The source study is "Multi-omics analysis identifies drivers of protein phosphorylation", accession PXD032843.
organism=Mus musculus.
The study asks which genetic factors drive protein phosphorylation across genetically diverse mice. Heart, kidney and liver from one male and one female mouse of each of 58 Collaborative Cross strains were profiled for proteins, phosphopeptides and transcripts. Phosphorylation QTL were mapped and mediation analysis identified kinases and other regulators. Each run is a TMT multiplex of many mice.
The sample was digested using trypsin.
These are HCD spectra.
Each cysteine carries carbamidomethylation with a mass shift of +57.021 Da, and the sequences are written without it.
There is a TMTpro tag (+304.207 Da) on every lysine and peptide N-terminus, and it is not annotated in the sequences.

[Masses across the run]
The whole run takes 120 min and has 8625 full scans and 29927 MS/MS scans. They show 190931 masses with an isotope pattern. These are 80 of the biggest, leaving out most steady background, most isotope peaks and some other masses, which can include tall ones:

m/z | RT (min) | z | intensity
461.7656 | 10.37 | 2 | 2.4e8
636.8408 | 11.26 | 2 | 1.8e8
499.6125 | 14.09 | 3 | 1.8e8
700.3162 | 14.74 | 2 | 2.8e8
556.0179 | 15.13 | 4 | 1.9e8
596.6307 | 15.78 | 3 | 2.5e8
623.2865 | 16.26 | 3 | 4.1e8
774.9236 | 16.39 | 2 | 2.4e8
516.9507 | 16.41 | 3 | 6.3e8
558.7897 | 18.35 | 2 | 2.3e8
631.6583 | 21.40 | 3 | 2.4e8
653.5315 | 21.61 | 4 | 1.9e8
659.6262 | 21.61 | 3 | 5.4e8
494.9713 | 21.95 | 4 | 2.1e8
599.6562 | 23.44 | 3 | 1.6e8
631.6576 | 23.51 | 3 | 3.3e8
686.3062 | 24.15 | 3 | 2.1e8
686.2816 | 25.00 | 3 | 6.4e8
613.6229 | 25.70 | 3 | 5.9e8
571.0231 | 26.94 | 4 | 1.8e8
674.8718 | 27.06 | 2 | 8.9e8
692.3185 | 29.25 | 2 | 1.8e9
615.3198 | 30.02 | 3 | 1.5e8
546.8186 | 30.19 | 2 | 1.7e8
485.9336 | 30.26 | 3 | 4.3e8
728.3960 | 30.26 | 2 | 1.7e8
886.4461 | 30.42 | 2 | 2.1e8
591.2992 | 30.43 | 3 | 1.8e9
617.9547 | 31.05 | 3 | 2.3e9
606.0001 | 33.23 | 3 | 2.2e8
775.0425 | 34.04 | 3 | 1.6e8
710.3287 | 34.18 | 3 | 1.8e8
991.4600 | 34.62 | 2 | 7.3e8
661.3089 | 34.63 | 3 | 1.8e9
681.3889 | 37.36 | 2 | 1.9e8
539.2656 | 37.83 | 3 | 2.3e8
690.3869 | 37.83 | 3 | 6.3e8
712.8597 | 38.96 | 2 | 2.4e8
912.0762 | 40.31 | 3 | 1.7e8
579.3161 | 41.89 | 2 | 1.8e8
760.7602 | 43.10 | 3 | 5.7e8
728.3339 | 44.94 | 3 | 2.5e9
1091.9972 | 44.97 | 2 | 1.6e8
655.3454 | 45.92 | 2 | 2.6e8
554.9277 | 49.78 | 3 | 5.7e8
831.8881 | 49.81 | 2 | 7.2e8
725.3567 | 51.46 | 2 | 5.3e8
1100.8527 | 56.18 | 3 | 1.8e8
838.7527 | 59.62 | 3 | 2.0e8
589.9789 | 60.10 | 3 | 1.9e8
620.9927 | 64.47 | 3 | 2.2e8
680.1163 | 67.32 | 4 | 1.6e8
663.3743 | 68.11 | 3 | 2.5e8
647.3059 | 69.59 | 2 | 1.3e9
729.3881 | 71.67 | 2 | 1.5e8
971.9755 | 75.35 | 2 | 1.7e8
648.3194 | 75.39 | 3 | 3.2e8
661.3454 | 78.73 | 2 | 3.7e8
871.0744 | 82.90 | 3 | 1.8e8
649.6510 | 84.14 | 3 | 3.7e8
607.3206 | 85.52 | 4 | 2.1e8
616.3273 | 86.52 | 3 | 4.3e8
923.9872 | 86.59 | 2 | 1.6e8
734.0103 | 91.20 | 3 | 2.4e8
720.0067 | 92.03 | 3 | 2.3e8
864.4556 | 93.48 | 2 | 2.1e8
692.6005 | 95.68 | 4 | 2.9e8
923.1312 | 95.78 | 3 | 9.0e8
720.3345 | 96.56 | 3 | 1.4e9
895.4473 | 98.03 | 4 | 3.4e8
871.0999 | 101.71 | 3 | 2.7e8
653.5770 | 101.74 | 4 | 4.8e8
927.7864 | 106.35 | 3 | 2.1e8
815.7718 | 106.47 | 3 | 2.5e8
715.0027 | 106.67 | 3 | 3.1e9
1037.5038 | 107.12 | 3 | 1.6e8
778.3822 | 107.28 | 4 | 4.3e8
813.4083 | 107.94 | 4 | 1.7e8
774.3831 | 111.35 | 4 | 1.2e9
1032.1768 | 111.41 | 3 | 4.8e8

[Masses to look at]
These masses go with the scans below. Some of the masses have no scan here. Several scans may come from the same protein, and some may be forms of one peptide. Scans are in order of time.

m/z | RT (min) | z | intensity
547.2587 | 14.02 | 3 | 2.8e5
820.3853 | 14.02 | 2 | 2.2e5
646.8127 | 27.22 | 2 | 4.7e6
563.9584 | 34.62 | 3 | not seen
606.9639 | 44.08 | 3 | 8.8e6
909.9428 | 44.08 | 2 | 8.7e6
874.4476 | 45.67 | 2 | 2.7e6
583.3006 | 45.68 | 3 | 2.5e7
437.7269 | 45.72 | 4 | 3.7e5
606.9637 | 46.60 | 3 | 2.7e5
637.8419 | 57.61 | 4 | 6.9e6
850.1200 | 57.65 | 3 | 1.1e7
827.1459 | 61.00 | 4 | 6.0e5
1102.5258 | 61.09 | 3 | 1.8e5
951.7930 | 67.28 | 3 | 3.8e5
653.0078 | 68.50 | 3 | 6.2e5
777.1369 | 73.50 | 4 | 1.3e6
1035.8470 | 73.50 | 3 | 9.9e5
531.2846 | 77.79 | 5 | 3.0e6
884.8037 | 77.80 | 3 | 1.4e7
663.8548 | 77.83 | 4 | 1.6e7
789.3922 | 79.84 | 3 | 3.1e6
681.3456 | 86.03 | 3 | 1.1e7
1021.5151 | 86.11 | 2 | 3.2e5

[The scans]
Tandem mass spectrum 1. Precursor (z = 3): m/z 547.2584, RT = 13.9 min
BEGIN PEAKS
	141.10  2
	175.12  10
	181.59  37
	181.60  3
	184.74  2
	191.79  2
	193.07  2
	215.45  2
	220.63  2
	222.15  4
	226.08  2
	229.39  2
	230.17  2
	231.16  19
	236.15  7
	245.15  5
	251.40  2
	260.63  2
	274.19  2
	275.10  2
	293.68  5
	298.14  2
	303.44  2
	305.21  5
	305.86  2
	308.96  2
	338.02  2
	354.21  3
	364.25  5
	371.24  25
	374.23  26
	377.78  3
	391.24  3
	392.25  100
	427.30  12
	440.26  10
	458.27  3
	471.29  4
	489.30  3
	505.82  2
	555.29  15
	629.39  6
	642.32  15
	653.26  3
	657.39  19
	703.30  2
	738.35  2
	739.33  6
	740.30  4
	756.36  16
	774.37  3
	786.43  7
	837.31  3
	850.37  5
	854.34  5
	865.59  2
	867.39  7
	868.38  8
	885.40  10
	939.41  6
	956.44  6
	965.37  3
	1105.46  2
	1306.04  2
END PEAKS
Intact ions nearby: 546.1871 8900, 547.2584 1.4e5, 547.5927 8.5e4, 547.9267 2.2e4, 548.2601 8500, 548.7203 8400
Top hit: SPPAENSDS(+79.97)PVR (99%)
Matched peaks: {"y1 +R": 175.12, "y2 +V": 274.19, "y3 +P": 371.24, "y5 +DS(+79.97)": 653.26, "y6 +S": 740.30, "y7 +N": 854.34, "b1 +S": 392.25, "b2 +P": 489.30, "b4 +PA": 657.39, "b5 +E": 786.43, "y3-NH3": 354.21, "y4-H3PO4": 440.26, "y4-H3PO4 2+": 220.63, "y5-H3PO4": 555.29, "y6-H3PO4": 642.32, "y7-H3PO4": 756.36, "y7-NH3": 837.31, "y8-H3PO4": 885.40, "y8-H2O": 965.37, "y9-H3PO4": 956.44, "b2-H2O": 471.29, "a1": 364.25, "a4": 629.39, "internal PAE": 298.14, "cleaved tag": 305.21}

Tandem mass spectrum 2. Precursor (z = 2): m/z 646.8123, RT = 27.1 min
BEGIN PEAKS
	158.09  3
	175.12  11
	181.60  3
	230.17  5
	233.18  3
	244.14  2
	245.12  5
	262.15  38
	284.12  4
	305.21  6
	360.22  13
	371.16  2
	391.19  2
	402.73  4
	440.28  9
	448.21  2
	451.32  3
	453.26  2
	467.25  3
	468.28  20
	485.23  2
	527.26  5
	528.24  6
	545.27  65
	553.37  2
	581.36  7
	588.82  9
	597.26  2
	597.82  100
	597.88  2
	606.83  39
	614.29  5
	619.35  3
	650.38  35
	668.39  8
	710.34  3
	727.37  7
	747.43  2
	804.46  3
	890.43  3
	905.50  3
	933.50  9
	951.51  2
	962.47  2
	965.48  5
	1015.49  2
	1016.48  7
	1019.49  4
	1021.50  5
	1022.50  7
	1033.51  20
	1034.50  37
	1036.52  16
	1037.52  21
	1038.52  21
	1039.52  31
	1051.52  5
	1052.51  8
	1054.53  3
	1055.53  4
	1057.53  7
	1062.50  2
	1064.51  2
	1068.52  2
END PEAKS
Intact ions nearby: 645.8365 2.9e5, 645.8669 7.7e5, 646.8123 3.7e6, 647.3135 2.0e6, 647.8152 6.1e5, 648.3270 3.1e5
Top hit: YLS(+79.97)PGESR (99%)
Matched peaks: {"y1 +R": 175.12, "y2 +S": 262.15, "y3 +E": 391.19, "y4 +G": 448.21, "y5 +P": 545.27, "b1 +Y": 468.28, "b2 +L": 581.36, "y1-NH3": 158.09, "y2-H2O": 244.14, "y2-NH3": 245.12, "y5-H2O": 527.26, "y5-NH3": 528.24, "y6-H3PO4": 614.29, "y7-H3PO4": 727.37, "b3-H3PO4": 650.38, "b4-H3PO4": 747.43, "b5-H3PO4": 804.46, "b6-H3PO4": 933.50, "a1": 440.28, "a2": 553.37, "parent-H3PO4 2+": 597.82, "internal PGE": 284.12, "internal PGES": 371.16, "cleaved tag": 305.21}

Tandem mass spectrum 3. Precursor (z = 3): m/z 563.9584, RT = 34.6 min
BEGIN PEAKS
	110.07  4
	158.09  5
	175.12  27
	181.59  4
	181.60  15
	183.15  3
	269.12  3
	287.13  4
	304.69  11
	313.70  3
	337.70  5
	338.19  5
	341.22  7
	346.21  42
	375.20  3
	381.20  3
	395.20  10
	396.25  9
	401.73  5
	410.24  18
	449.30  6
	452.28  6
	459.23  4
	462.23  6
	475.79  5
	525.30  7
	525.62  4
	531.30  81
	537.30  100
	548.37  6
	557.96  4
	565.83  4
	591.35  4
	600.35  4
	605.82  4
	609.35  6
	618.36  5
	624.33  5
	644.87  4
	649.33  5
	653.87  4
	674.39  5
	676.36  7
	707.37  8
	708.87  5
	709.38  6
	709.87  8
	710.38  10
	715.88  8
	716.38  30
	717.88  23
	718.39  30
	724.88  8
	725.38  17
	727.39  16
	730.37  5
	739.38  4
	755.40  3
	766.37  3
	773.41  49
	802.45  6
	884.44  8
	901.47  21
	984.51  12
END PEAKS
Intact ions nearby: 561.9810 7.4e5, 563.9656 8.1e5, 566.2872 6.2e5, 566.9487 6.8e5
Top hit: FRT(+79.97)QPITSAER (99%)
Matched peaks: {"y1 +R": 175.12, "y3 +AE": 375.20, "y4 +S": 462.23, "y6 +IT": 676.36, "y7 +P": 773.41, "y8 +Q": 901.47, "b1 +F": 452.28, "b2 2+ +R": 304.69, "b3 2+ +T(+79.97)": 395.20, "b4 2+ +Q": 459.23, "y1-NH3": 158.09, "y2-NH3": 287.13, "y7-H2O": 755.40, "y8-NH3": 884.44, "y9-H3PO4": 984.51, "b2-NH3": 591.35, "b3-H3PO4 2+": 346.21, "b4-H3PO4 2+": 410.24, "b7-H3PO4 2+": 565.83, "b7-H2O 2+": 605.82, "b8-H3PO4 2+": 609.35, "b8-H2O 2+": 649.33, "b9-H3PO4 2+": 644.87, "parent-H3PO4 3+": 531.30, "parent-H2O 3+": 557.96}

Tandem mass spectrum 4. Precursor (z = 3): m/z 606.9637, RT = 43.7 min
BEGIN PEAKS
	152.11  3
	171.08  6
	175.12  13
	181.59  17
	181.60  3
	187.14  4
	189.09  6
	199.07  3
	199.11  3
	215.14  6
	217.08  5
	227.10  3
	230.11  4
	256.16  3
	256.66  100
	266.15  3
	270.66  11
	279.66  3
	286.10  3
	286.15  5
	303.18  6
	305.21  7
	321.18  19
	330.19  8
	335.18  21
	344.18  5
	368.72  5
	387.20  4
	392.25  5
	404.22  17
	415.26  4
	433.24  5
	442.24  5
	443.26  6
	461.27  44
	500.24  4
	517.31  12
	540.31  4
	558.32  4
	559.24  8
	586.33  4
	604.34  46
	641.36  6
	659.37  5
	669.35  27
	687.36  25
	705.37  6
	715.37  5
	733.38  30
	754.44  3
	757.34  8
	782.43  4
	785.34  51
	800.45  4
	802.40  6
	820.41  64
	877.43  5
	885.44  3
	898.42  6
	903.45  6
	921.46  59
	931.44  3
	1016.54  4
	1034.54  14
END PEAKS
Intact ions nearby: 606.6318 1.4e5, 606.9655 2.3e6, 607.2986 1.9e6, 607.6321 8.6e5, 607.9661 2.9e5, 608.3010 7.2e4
Top hit: SS(+79.97)PELTSESLTQR (99%)
Matched peaks: {"y1 +R": 175.12, "y2 +Q": 303.18, "y3 +T": 404.22, "y4 +L": 517.31, "y5 +S": 604.34, "y6 +E": 733.38, "y7 +S": 820.41, "y8 +T": 921.46, "y9 +L": 1034.54, "b1 +S": 392.25, "b2 +S(+79.97)": 559.24, "b4 +PE": 785.34, "b5 +L": 898.42, "y2-NH3": 286.15, "y3-NH3": 387.20, "y5-H2O": 586.33, "y6-H2O": 715.37, "y7-H2O": 802.40, "y8-H2O": 903.45, "y9-H2O": 1016.54, "b2-H3PO4": 461.27, "b3-H3PO4": 558.32, "b4-H3PO4": 687.36, "b5-H3PO4": 800.45, "a4": 757.34, "internal TS-H2O": 171.08, "internal LT-CO": 187.14, "internal TS": 189.09, "internal SE-H2O": 199.07, "internal PE-CO": 199.11, "internal LT": 215.14, "internal SE": 217.08, "internal PE": 227.10, "internal TQ": 230.11, "cleaved tag": 305.21}

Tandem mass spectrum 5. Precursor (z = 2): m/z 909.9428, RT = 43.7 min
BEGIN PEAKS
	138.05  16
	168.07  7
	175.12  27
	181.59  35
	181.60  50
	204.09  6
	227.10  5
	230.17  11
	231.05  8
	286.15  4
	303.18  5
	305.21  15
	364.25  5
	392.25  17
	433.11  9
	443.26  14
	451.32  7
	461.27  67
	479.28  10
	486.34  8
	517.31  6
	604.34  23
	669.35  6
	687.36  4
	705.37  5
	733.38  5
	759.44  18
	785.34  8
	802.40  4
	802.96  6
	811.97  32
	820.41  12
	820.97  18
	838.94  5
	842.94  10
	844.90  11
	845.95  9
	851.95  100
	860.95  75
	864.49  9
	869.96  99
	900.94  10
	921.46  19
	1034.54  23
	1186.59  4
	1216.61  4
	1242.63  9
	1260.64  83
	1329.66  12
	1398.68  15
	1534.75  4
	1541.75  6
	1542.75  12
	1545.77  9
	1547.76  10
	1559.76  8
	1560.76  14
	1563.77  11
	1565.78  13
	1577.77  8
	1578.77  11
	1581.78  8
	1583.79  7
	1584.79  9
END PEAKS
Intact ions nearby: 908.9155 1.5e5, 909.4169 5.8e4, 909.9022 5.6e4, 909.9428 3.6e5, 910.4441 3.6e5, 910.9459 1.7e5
Same neutral mass as scan 4, at another charge and at about the same time. Recurring here: that scan's y1, y2, y4, y5, y6, y7, y8 and y9.
Top hit: SS(+79.97)PELTSESLTQR (99%)
Matched peaks: {"y1 +R": 175.12, "y2 +Q": 303.18, "y4 +LT": 517.31, "y5 +S": 604.34, "y6 +E": 733.38, "y7 +S": 820.41, "y8 +T": 921.46, "y9 +L": 1034.54, "y11 +PE": 1260.64, "b1 +S": 392.25, "b4 +S(+79.97)PE": 785.34, "y2-NH3": 286.15, "y7-H2O": 802.40, "y11-H2O": 1242.63, "y12-H3PO4": 1329.66, "b2-H3PO4": 461.27, "b4-H3PO4": 687.36, "a1": 364.25, "parent-H3PO4 2+": 860.95, "parent-H2O 2+": 900.94, "cleaved tag": 305.21}

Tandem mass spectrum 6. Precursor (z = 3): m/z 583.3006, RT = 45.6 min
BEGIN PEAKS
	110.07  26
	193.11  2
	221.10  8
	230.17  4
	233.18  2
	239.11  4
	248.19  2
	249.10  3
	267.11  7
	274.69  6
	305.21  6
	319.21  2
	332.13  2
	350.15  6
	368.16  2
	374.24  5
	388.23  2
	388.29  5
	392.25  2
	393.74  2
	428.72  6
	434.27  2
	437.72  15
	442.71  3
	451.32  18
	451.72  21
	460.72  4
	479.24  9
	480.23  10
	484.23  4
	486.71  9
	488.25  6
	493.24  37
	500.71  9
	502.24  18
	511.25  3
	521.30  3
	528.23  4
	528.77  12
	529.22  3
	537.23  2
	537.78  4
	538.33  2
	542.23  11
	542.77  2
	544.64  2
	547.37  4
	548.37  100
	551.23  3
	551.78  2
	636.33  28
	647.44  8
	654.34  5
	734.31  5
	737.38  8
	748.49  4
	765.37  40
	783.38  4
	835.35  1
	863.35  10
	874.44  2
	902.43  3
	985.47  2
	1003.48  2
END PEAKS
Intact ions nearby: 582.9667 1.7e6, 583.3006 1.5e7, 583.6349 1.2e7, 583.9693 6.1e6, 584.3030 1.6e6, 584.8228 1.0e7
Top hit: S(+79.97)FDEHTVPK (99%)
Matched peaks: {"y1 +K": 451.32, "y2 +P": 548.37, "y2 2+": 274.69, "y3 +V": 647.44, "y4 +T": 748.49, "b3 +S(+79.97)FD": 734.31, "b4 +E": 863.35, "b5 2+ +H": 500.71, "b6 2+ +T": 551.23, "y5-H2O 2+": 434.27, "b2-H3PO4": 521.30, "b3-H3PO4": 636.33, "b4-H3PO4": 765.37, "b5-H3PO4": 902.43, "b5-H3PO4 2+": 451.72, "b6-H3PO4": 1003.48, "b6-H3PO4 2+": 502.24, "b6-H2O 2+": 542.23, "b7-H3PO4 2+": 551.78, "a4": 835.35, "internal HT-H2O": 221.10, "internal HT": 239.11, "internal EH-H2O": 249.10, "internal EH": 267.11, "internal EHT-H2O": 350.15, "internal EHT": 368.16, "imm. H": 110.07, "cleaved tag": 305.21}

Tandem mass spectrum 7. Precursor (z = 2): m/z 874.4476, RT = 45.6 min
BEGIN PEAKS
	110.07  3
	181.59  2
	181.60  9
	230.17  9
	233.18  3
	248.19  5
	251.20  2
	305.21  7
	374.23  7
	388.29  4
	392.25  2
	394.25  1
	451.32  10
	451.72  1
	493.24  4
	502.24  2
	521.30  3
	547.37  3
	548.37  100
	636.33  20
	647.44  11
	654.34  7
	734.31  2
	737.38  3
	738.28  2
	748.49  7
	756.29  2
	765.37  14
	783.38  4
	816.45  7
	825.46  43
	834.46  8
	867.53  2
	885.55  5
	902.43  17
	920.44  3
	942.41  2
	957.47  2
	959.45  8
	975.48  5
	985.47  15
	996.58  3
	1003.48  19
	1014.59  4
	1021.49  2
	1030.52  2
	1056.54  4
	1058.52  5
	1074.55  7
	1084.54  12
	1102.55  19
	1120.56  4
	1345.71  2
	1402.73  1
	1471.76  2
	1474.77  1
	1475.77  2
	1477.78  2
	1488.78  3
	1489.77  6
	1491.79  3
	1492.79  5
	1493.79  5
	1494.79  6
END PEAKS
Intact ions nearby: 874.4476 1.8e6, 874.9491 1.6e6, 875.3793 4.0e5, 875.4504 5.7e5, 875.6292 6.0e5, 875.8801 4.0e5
The same neutral mass as scan 6, at another charge and at about the same time. The peaks in common include scan 6's b3, y1, y2, y3 and y4.
Top hit: S(+79.97)FDEHTVPK (99%)
Matched peaks: {"y1 +K": 451.32, "y2 +P": 548.37, "y3 +V": 647.44, "y4 +T": 748.49, "y5 +H": 885.55, "y6 +E": 1014.59, "b3 +S(+79.97)FD": 734.31, "y5-H2O": 867.53, "y6-H2O": 996.58, "b2-H3PO4": 521.30, "b3-H3PO4": 636.33, "b4-H3PO4": 765.37, "b5-H3PO4": 902.43, "b5-H3PO4 2+": 451.72, "b6-H3PO4": 1003.48, "b6-H3PO4 2+": 502.24, "b7-H3PO4": 1102.55, "parent-H3PO4 2+": 825.46, "imm. H": 110.07, "cleaved tag": 305.21}

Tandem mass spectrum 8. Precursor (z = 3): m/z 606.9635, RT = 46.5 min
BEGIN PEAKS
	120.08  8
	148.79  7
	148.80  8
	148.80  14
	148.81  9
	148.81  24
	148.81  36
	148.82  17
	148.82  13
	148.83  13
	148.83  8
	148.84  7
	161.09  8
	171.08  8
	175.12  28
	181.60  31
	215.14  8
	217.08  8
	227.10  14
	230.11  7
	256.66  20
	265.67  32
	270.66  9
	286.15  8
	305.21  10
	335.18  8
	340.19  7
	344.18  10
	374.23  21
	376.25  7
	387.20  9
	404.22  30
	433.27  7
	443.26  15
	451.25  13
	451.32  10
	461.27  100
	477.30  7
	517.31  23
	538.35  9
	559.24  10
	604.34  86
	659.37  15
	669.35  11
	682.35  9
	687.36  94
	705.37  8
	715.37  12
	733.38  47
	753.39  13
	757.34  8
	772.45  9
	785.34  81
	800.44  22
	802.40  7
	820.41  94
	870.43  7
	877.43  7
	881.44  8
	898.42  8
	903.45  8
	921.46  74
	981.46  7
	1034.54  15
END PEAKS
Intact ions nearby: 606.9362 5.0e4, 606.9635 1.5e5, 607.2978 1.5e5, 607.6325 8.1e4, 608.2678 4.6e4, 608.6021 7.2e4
Same precursor as scan 4, but 3 min later. A modification may sit on another residue here, which would move the fragments between the two sites. The peaks in common include that scan's y1, y3, y4, y5, y6, y7, y8 and y9.
Top hit: S(+79.97)SPELTSESLTQR (50%); or SS(+79.97)PELTSESLTQR (45%)
Positional isomers that this scan does not fully resolve.
Matched peaks (first sequence): {"y1 +R": 175.12, "y3 +TQ": 404.22, "y4 +L": 517.31, "y5 +S": 604.34, "y6 +E": 733.38, "y7 +S": 820.41, "y8 +T": 921.46, "y9 +L": 1034.54, "b2 +S(+79.97)S": 559.24, "b4 +PE": 785.34, "b5 +L": 898.42, "y2-NH3": 286.15, "y3-NH3": 387.20, "y6-H2O": 715.37, "y7-H2O": 802.40, "y8-H2O": 903.45, "b2-H3PO4": 461.27, "b4-H3PO4": 687.36, "b5-H3PO4": 800.44, "b6-H2O": 981.46, "a4": 757.34, "a5": 870.43, "internal LT": 215.14, "internal SE": 217.08, "internal PE": 227.10, "internal TQ": 230.11, "internal PEL": 340.19, "cleaved tag": 305.21}

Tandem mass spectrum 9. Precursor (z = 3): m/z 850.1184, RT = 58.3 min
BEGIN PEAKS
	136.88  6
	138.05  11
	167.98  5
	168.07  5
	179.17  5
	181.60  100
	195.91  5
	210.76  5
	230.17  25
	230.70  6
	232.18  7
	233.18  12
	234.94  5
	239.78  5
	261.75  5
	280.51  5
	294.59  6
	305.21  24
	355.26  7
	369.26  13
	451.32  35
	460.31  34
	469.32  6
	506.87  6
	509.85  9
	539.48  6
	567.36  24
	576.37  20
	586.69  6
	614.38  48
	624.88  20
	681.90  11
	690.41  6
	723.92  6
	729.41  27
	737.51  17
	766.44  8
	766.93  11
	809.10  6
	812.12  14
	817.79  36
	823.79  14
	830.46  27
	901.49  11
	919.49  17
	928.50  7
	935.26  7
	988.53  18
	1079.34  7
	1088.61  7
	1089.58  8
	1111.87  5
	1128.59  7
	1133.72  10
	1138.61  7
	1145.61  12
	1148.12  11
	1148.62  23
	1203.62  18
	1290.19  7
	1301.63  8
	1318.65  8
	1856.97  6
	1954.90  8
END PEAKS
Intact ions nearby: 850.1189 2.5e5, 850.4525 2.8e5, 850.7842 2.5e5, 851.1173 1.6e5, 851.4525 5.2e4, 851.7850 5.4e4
Top hit: KLS(+79.97)VDNNTSATDYK (99%)
Matched peaks: {"y1 +K": 451.32, "y2 +Y": 614.38, "y3 +D": 729.41, "y4 +T": 830.46, "y5 +A": 901.49, "y6 +S": 988.53, "y7 +T": 1089.58, "y8 +N": 1203.62, "b1 +K": 737.51, "b1 2+": 369.26, "b3-H3PO4 2+": 460.31, "b4-H3PO4 2+": 509.85, "b5-H3PO4": 1133.72, "b5-H3PO4 2+": 567.36, "cleaved tag": 305.21}

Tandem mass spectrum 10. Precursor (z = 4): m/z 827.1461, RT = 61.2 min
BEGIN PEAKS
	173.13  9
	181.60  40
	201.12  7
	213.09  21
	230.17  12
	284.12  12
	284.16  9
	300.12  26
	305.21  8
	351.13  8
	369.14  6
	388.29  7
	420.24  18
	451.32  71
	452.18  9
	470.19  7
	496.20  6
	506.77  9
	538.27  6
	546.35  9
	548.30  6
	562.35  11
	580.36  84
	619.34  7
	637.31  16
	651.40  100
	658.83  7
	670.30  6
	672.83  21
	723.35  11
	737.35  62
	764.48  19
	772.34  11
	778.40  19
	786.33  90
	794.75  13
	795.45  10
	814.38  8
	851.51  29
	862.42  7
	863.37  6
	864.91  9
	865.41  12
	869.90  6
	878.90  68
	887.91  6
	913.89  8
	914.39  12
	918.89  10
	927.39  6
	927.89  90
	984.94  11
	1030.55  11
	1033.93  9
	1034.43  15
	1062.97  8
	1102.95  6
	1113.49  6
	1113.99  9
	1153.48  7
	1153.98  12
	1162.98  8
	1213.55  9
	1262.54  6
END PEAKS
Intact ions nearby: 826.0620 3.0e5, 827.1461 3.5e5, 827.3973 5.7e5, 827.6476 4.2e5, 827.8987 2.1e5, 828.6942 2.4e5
Top hit: DQANEGRES(+79.97)AEPGEPDSSTLSLAEK (99%)
Matched peaks: {"y1 +K": 451.32, "y2 +E": 580.36, "y3 +A": 651.40, "y4 +L": 764.48, "y5 +S": 851.51, "b1 +D": 420.24, "b2 +Q": 548.30, "b3 +A": 619.34, "b5 +NE": 862.42, "b7 2+ +GR": 538.27, "b11 2+": 786.33, "b13 2+ +PG": 863.37, "b14 2+ +E": 927.89, "b16 2+ +PD": 1033.93, "y2-H2O": 562.35, "b9-H3PO4 2+": 637.31, "b10-H3PO4 2+": 672.83, "b11-H3PO4 2+": 737.35, "b13-H3PO4 2+": 814.38, "b14-H3PO4 2+": 878.90, "b14-H2O 2+": 918.89, "b16-H3PO4 2+": 984.94, "b19-NH3 2+": 1162.98, "b21-H2O 2+": 1262.54, "internal LS-CO": 173.13, "internal LS": 201.12, "internal PD": 213.09, "internal EPG": 284.12, "internal PDS": 300.12, "internal PGEPD": 496.20, "cleaved tag": 305.21, "b16 2+ M+1": 1034.43}

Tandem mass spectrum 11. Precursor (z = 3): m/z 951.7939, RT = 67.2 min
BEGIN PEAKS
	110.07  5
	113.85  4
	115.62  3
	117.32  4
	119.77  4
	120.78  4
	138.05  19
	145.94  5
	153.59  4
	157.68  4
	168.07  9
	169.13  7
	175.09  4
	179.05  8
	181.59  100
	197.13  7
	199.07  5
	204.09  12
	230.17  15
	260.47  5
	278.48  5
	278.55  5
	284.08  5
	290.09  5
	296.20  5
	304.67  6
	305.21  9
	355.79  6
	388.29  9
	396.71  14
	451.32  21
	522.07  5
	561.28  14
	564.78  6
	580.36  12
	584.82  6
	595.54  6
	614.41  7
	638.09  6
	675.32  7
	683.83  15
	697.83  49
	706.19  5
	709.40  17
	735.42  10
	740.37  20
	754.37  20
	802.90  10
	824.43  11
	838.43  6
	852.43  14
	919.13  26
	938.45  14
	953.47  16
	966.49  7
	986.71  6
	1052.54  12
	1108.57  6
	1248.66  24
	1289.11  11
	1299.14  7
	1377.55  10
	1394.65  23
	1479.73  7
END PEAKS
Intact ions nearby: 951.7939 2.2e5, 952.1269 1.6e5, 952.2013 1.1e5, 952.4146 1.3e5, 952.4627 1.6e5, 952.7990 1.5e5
Top hit: ESDRYPS(+79.97)GSEIPVVEDEEK (90%); or ESDRYPSGS(+79.97)EIPVVEDEEK (5%)
Positional isomers that this scan does not fully resolve.
Matched peaks (first sequence): {"y1 +K": 451.32, "y2 +E": 580.36, "y3 +E": 709.40, "y4 +D": 824.43, "y5 +E": 953.47, "y8 +PVV": 1248.66, "b4 2+": 396.71, "b6 +YP": 1052.54, "b5-NH3": 938.45, "b7-H3PO4 2+": 561.28, "b10-H3PO4": 1394.65, "b10-H3PO4 2+": 697.83, "b11-H3PO4 2+": 754.37, "b12-H3PO4 2+": 802.90, "b13-H3PO4 2+": 852.43, "b15-H3PO4 2+": 966.49, "parent-H3PO4 3+": 919.13, "internal PV-CO": 169.13, "internal PV": 197.13, "internal PVV": 296.20, "cleaved tag": 305.21}

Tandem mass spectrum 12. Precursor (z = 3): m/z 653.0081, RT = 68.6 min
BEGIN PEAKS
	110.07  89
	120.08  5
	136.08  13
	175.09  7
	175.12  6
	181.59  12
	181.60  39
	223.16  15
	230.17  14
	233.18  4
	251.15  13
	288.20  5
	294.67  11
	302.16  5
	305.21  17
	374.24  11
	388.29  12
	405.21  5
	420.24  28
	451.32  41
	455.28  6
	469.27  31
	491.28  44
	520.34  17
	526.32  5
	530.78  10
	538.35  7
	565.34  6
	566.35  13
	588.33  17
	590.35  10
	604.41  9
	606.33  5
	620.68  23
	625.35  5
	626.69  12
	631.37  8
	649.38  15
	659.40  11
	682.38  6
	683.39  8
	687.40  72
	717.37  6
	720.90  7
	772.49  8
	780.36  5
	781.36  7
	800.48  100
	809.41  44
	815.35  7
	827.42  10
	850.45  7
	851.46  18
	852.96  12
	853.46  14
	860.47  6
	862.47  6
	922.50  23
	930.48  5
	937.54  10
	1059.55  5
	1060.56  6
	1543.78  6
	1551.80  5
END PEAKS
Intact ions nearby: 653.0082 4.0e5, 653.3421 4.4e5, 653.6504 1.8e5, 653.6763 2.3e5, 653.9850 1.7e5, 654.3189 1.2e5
Top hit: DAPVLHICES(+79.97)K (99%)
Matched peaks: {"y1 +K": 451.32, "b1 +D": 420.24, "b2 +A": 491.28, "b3 +P": 588.33, "b4 +V": 687.40, "b5 +L": 800.48, "b6 +H": 937.54, "b6 2+": 469.27, "y2-H3PO4": 520.34, "y3-H3PO4": 649.38, "y4-H3PO4": 809.41, "y4-H3PO4 2+": 405.21, "y5-H3PO4": 922.50, "y6-H3PO4": 1059.55, "a4": 659.40, "a5": 772.49, "internal LH-CO": 223.16, "internal LH": 251.15, "imm. H": 110.07, "cleaved tag": 305.21, "y6-H3PO4 M+1": 1060.56}

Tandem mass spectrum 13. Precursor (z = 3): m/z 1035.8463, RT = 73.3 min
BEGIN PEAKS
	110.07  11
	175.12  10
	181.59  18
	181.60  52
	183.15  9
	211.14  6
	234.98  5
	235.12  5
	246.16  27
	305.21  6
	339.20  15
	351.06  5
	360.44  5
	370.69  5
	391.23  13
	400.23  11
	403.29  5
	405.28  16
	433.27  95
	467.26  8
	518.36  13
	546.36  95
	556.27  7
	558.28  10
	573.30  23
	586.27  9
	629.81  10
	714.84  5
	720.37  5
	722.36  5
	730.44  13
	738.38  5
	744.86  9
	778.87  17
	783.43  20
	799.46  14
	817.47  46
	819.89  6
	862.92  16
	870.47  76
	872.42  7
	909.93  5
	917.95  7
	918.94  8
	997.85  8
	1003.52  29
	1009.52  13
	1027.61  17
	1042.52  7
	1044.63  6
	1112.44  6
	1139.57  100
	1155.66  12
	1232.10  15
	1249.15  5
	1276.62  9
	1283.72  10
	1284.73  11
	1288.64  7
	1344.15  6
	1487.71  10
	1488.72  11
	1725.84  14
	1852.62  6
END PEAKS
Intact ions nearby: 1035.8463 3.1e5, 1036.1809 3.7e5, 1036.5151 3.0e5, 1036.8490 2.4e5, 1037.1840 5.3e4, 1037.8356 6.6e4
Top hit: QIPSSPLQQPAS(+79.97)PNHPGDSPLPTEAR (99%)
Matched peaks: {"y1 +R": 175.12, "y2 +A": 246.16, "y5 +PTE": 573.30, "y7 +PL": 783.43, "y8 +S": 870.47, "y10 +GD": 1042.52, "y11 +P": 1139.57, "y12 +H": 1276.62, "y14 +PN": 1487.71, "b1 +Q": 433.27, "b2 +I": 546.36, "b4 +PS": 730.44, "b5 +S": 817.47, "b7 +PL": 1027.61, "b8 +Q": 1155.66, "b9 +Q": 1283.72, "y5-NH3": 556.27, "y12-H2O 2+": 629.81, "y15-H3PO4 2+": 778.87, "y17-H3PO4 2+": 862.92, "b5-H2O": 799.46, "a1": 405.28, "a2": 518.36, "internal IP-CO": 183.15, "internal IP": 211.14, "internal HP": 235.12, "internal PLQ": 339.20, "internal PLQQ": 467.26, "imm. H": 110.07, "cleaved tag": 305.21, "b9 M+1": 1284.73, "y14 M+1": 1488.72}

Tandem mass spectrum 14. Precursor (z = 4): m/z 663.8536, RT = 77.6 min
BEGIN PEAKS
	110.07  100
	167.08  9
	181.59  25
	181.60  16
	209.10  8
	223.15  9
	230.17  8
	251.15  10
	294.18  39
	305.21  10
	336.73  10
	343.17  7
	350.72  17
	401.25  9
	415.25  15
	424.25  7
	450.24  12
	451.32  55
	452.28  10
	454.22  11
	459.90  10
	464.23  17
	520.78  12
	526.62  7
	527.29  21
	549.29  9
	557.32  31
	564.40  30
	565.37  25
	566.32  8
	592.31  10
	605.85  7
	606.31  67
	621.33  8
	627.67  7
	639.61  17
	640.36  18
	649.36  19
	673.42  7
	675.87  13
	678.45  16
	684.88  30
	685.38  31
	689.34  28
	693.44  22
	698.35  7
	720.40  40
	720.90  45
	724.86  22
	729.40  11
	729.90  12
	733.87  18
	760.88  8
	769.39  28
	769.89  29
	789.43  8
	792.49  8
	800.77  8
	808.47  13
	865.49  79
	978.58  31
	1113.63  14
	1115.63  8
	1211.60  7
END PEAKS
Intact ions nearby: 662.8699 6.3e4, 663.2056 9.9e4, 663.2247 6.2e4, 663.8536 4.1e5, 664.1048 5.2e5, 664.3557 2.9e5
Top hit: RGS(+79.97)LELGNPSAAHLGDELK (99%)
Matched peaks: {"y1 +K": 451.32, "y2 +L": 564.40, "y3 +E": 693.44, "y4 +D": 808.47, "y5 +G": 865.49, "y6 +L": 978.58, "y7 +H": 1115.63, "b3 2+ +RGS(+79.97)": 343.17, "b5 2+ +LE": 464.23, "b6 2+ +L": 520.78, "b7 2+ +G": 549.29, "b8 +N": 1211.60, "b8 2+": 606.31, "b10 2+ +PS": 698.35, "b11 2+ +A": 733.87, "b12 2+ +A": 769.39, "b3-H3PO4 2+": 294.18, "b4-H3PO4 2+": 350.72, "b5-H3PO4 2+": 415.25, "b8-H3PO4": 1113.63, "b8-H3PO4 2+": 557.32, "b9-H3PO4 2+": 605.85, "b10-H3PO4 2+": 649.36, "b10-H2O 2+": 689.34, "b11-H3PO4 2+": 684.88, "b11-H2O 2+": 724.86, "b12-H3PO4 2+": 720.40, "internal AH": 209.10, "internal HL-CO": 223.15, "internal HL": 251.15, "imm. H": 110.07, "cleaved tag": 305.21, "b11-H3PO4 2+ M+1": 685.38, "b12-H3PO4 2+ M+1": 720.90, "b12 2+ M+1": 769.89}

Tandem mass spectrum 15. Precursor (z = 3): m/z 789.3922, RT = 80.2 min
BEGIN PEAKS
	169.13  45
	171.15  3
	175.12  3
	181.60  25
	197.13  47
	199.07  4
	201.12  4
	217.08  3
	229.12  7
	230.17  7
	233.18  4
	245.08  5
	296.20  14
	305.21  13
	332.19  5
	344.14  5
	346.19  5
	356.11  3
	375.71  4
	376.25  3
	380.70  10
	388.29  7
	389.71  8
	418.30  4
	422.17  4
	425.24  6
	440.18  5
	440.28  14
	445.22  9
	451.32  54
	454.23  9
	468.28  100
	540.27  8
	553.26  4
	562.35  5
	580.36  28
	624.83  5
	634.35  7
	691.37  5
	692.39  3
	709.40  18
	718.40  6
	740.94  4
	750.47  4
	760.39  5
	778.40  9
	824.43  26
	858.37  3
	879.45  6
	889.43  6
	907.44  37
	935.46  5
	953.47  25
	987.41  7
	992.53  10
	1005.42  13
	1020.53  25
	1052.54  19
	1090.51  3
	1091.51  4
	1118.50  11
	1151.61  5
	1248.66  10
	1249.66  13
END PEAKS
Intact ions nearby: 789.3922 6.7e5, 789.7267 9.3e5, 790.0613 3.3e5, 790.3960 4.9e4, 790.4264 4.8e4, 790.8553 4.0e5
Against scan 11, the neutral mass is about 487.21 Da lighter. Recurring here: scan 11's y1, y2, y3, y4, y5 and y8.
Top hit: YPS(+79.97)GSEIPVVEDEEK (98%)
Matched peaks: {"y1 +K": 451.32, "y2 +E": 580.36, "y3 +E": 709.40, "y4 +D": 824.43, "y5 +E": 953.47, "y6 +V": 1052.54, "y7 +V": 1151.61, "y8 +P": 1248.66, "y8 2+": 624.83, "b1 +Y": 468.28, "b6": 1005.42, "b7 +I": 1118.50, "y2-H2O": 562.35, "y5-H2O": 935.46, "b3-H3PO4": 634.35, "b4-H3PO4": 691.37, "b5-H3PO4": 778.40, "b5-H2O": 858.37, "b6-H3PO4": 907.44, "b6-H2O": 987.41, "b7-H3PO4": 1020.53, "a1": 440.28, "a7": 1090.51, "internal PV-CO": 169.13, "internal PV": 197.13, "internal SE-H2O": 199.07, "internal VE-CO": 201.12, "internal SE": 217.08, "internal VE": 229.12, "internal ED": 245.08, "internal PVV": 296.20, "internal VED": 344.14, "internal PVVE": 425.24, "internal PVVED": 540.27, "cleaved tag": 305.21, "a7 M+1": 1091.51, "y8 M+1": 1249.66}

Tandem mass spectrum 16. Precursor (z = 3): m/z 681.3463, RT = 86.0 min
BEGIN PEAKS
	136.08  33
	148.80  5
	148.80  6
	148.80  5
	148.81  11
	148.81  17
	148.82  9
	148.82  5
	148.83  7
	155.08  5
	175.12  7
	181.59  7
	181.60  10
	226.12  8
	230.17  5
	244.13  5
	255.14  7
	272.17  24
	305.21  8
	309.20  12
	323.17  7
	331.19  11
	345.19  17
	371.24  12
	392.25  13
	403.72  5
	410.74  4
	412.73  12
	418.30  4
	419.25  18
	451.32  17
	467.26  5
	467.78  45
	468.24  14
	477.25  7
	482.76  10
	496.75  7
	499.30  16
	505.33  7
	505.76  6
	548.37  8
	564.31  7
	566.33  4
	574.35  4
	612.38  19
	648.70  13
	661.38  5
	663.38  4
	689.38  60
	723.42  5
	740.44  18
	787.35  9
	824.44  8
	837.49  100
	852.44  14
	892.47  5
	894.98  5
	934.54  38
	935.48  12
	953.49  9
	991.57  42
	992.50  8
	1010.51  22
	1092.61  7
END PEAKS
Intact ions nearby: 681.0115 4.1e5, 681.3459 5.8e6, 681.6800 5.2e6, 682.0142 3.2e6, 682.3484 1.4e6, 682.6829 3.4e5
Top hit: SLS(+79.97)DYTGPPQLQVPR (99%)
Matched peaks: {"y1 +R": 175.12, "y2 +P": 272.17, "y3 +V": 371.24, "y4 +Q": 499.30, "y5 +L": 612.38, "y6 +Q": 740.44, "y7 +P": 837.49, "y7 2+": 419.25, "y8 +P": 934.54, "y8 2+": 467.78, "y9 +G": 991.57, "y10 +T": 1092.61, "b1 +S": 392.25, "b2 +L": 505.33, "b4 +S(+79.97)D": 787.35, "y2-NH3": 255.14, "y6-NH3": 723.42, "y7-NH3 2+": 410.74, "b3-H3PO4": 574.35, "b4-H3PO4": 689.38, "b5-H3PO4": 852.44, "b6-H3PO4": 953.49, "b7-H3PO4": 1010.51, "internal GP": 155.08, "internal PQ": 226.12, "internal PPQ": 323.17, "internal PQLQ": 467.26, "internal PPQLQ": 564.31, "internal PQLQV": 566.33, "internal PPQLQV": 663.38, "imm. Y": 136.08, "cleaved tag": 305.21}

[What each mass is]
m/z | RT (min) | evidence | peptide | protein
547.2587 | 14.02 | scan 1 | SPPAENSDS(+79.97)PVR | Svil
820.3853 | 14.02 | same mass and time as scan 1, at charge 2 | SPPAENSDS(+79.97)PVR | Svil
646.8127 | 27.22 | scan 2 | YLS(+79.97)PGESR | Svil
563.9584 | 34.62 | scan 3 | FRT(+79.97)QPITSAER | Svil
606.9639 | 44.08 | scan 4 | SS(+79.97)PELTSESLTQR | Svil
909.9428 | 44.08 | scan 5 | SS(+79.97)PELTSESLTQR | Svil
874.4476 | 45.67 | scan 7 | S(+79.97)FDEHTVPK | Svil
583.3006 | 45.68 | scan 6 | S(+79.97)FDEHTVPK | Svil
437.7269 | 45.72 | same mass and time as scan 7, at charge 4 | S(+79.97)FDEHTVPK | Svil
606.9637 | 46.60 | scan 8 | S(+79.97)SPELTSESLTQR (site uncertain) | Svil
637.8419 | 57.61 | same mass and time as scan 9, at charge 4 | KLS(+79.97)VDNNTSATDYK | Svil
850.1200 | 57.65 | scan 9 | KLS(+79.97)VDNNTSATDYK | Svil
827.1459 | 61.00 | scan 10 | DQANEGRES(+79.97)AEPGEPDSSTLSLAEK | Svil
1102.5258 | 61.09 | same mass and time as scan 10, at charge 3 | DQANEGRES(+79.97)AEPGEPDSSTLSLAEK | Svil
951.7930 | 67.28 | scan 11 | ESDRYPS(+79.97)GSEIPVVEDEEK (site uncertain) | Svil
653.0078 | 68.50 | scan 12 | DAPVLHICES(+79.97)K | Svil
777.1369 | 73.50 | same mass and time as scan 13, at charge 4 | QIPSSPLQQPAS(+79.97)PNHPGDSPLPTEAR | Svil
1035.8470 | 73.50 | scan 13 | QIPSSPLQQPAS(+79.97)PNHPGDSPLPTEAR | Svil
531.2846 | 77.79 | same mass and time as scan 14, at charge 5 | RGS(+79.97)LELGNPSAAHLGDELK | Svil
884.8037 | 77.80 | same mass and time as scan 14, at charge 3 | RGS(+79.97)LELGNPSAAHLGDELK | Svil
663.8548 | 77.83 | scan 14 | RGS(+79.97)LELGNPSAAHLGDELK | Svil
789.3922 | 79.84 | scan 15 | YPS(+79.97)GSEIPVVEDEEK | Svil
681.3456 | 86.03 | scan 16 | SLS(+79.97)DYTGPPQLQVPR | Svil
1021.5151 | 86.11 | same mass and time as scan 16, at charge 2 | SLS(+79.97)DYTGPPQLQVPR | Svil

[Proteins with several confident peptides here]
- Scans 1, 2, 3, 4, 5, 6, 7, 8, 9, 10, 11, 12, 13, 14, 15 and 16: 13 peptides of Supervillin (Svil, Q8K4L3). These scans cover residues 230-255, 299-311, 396-406, 508-522, 601-608, 614-624, 626-644, 666-674, 753-777, 855-880 and 958-976 of its 2170 residues.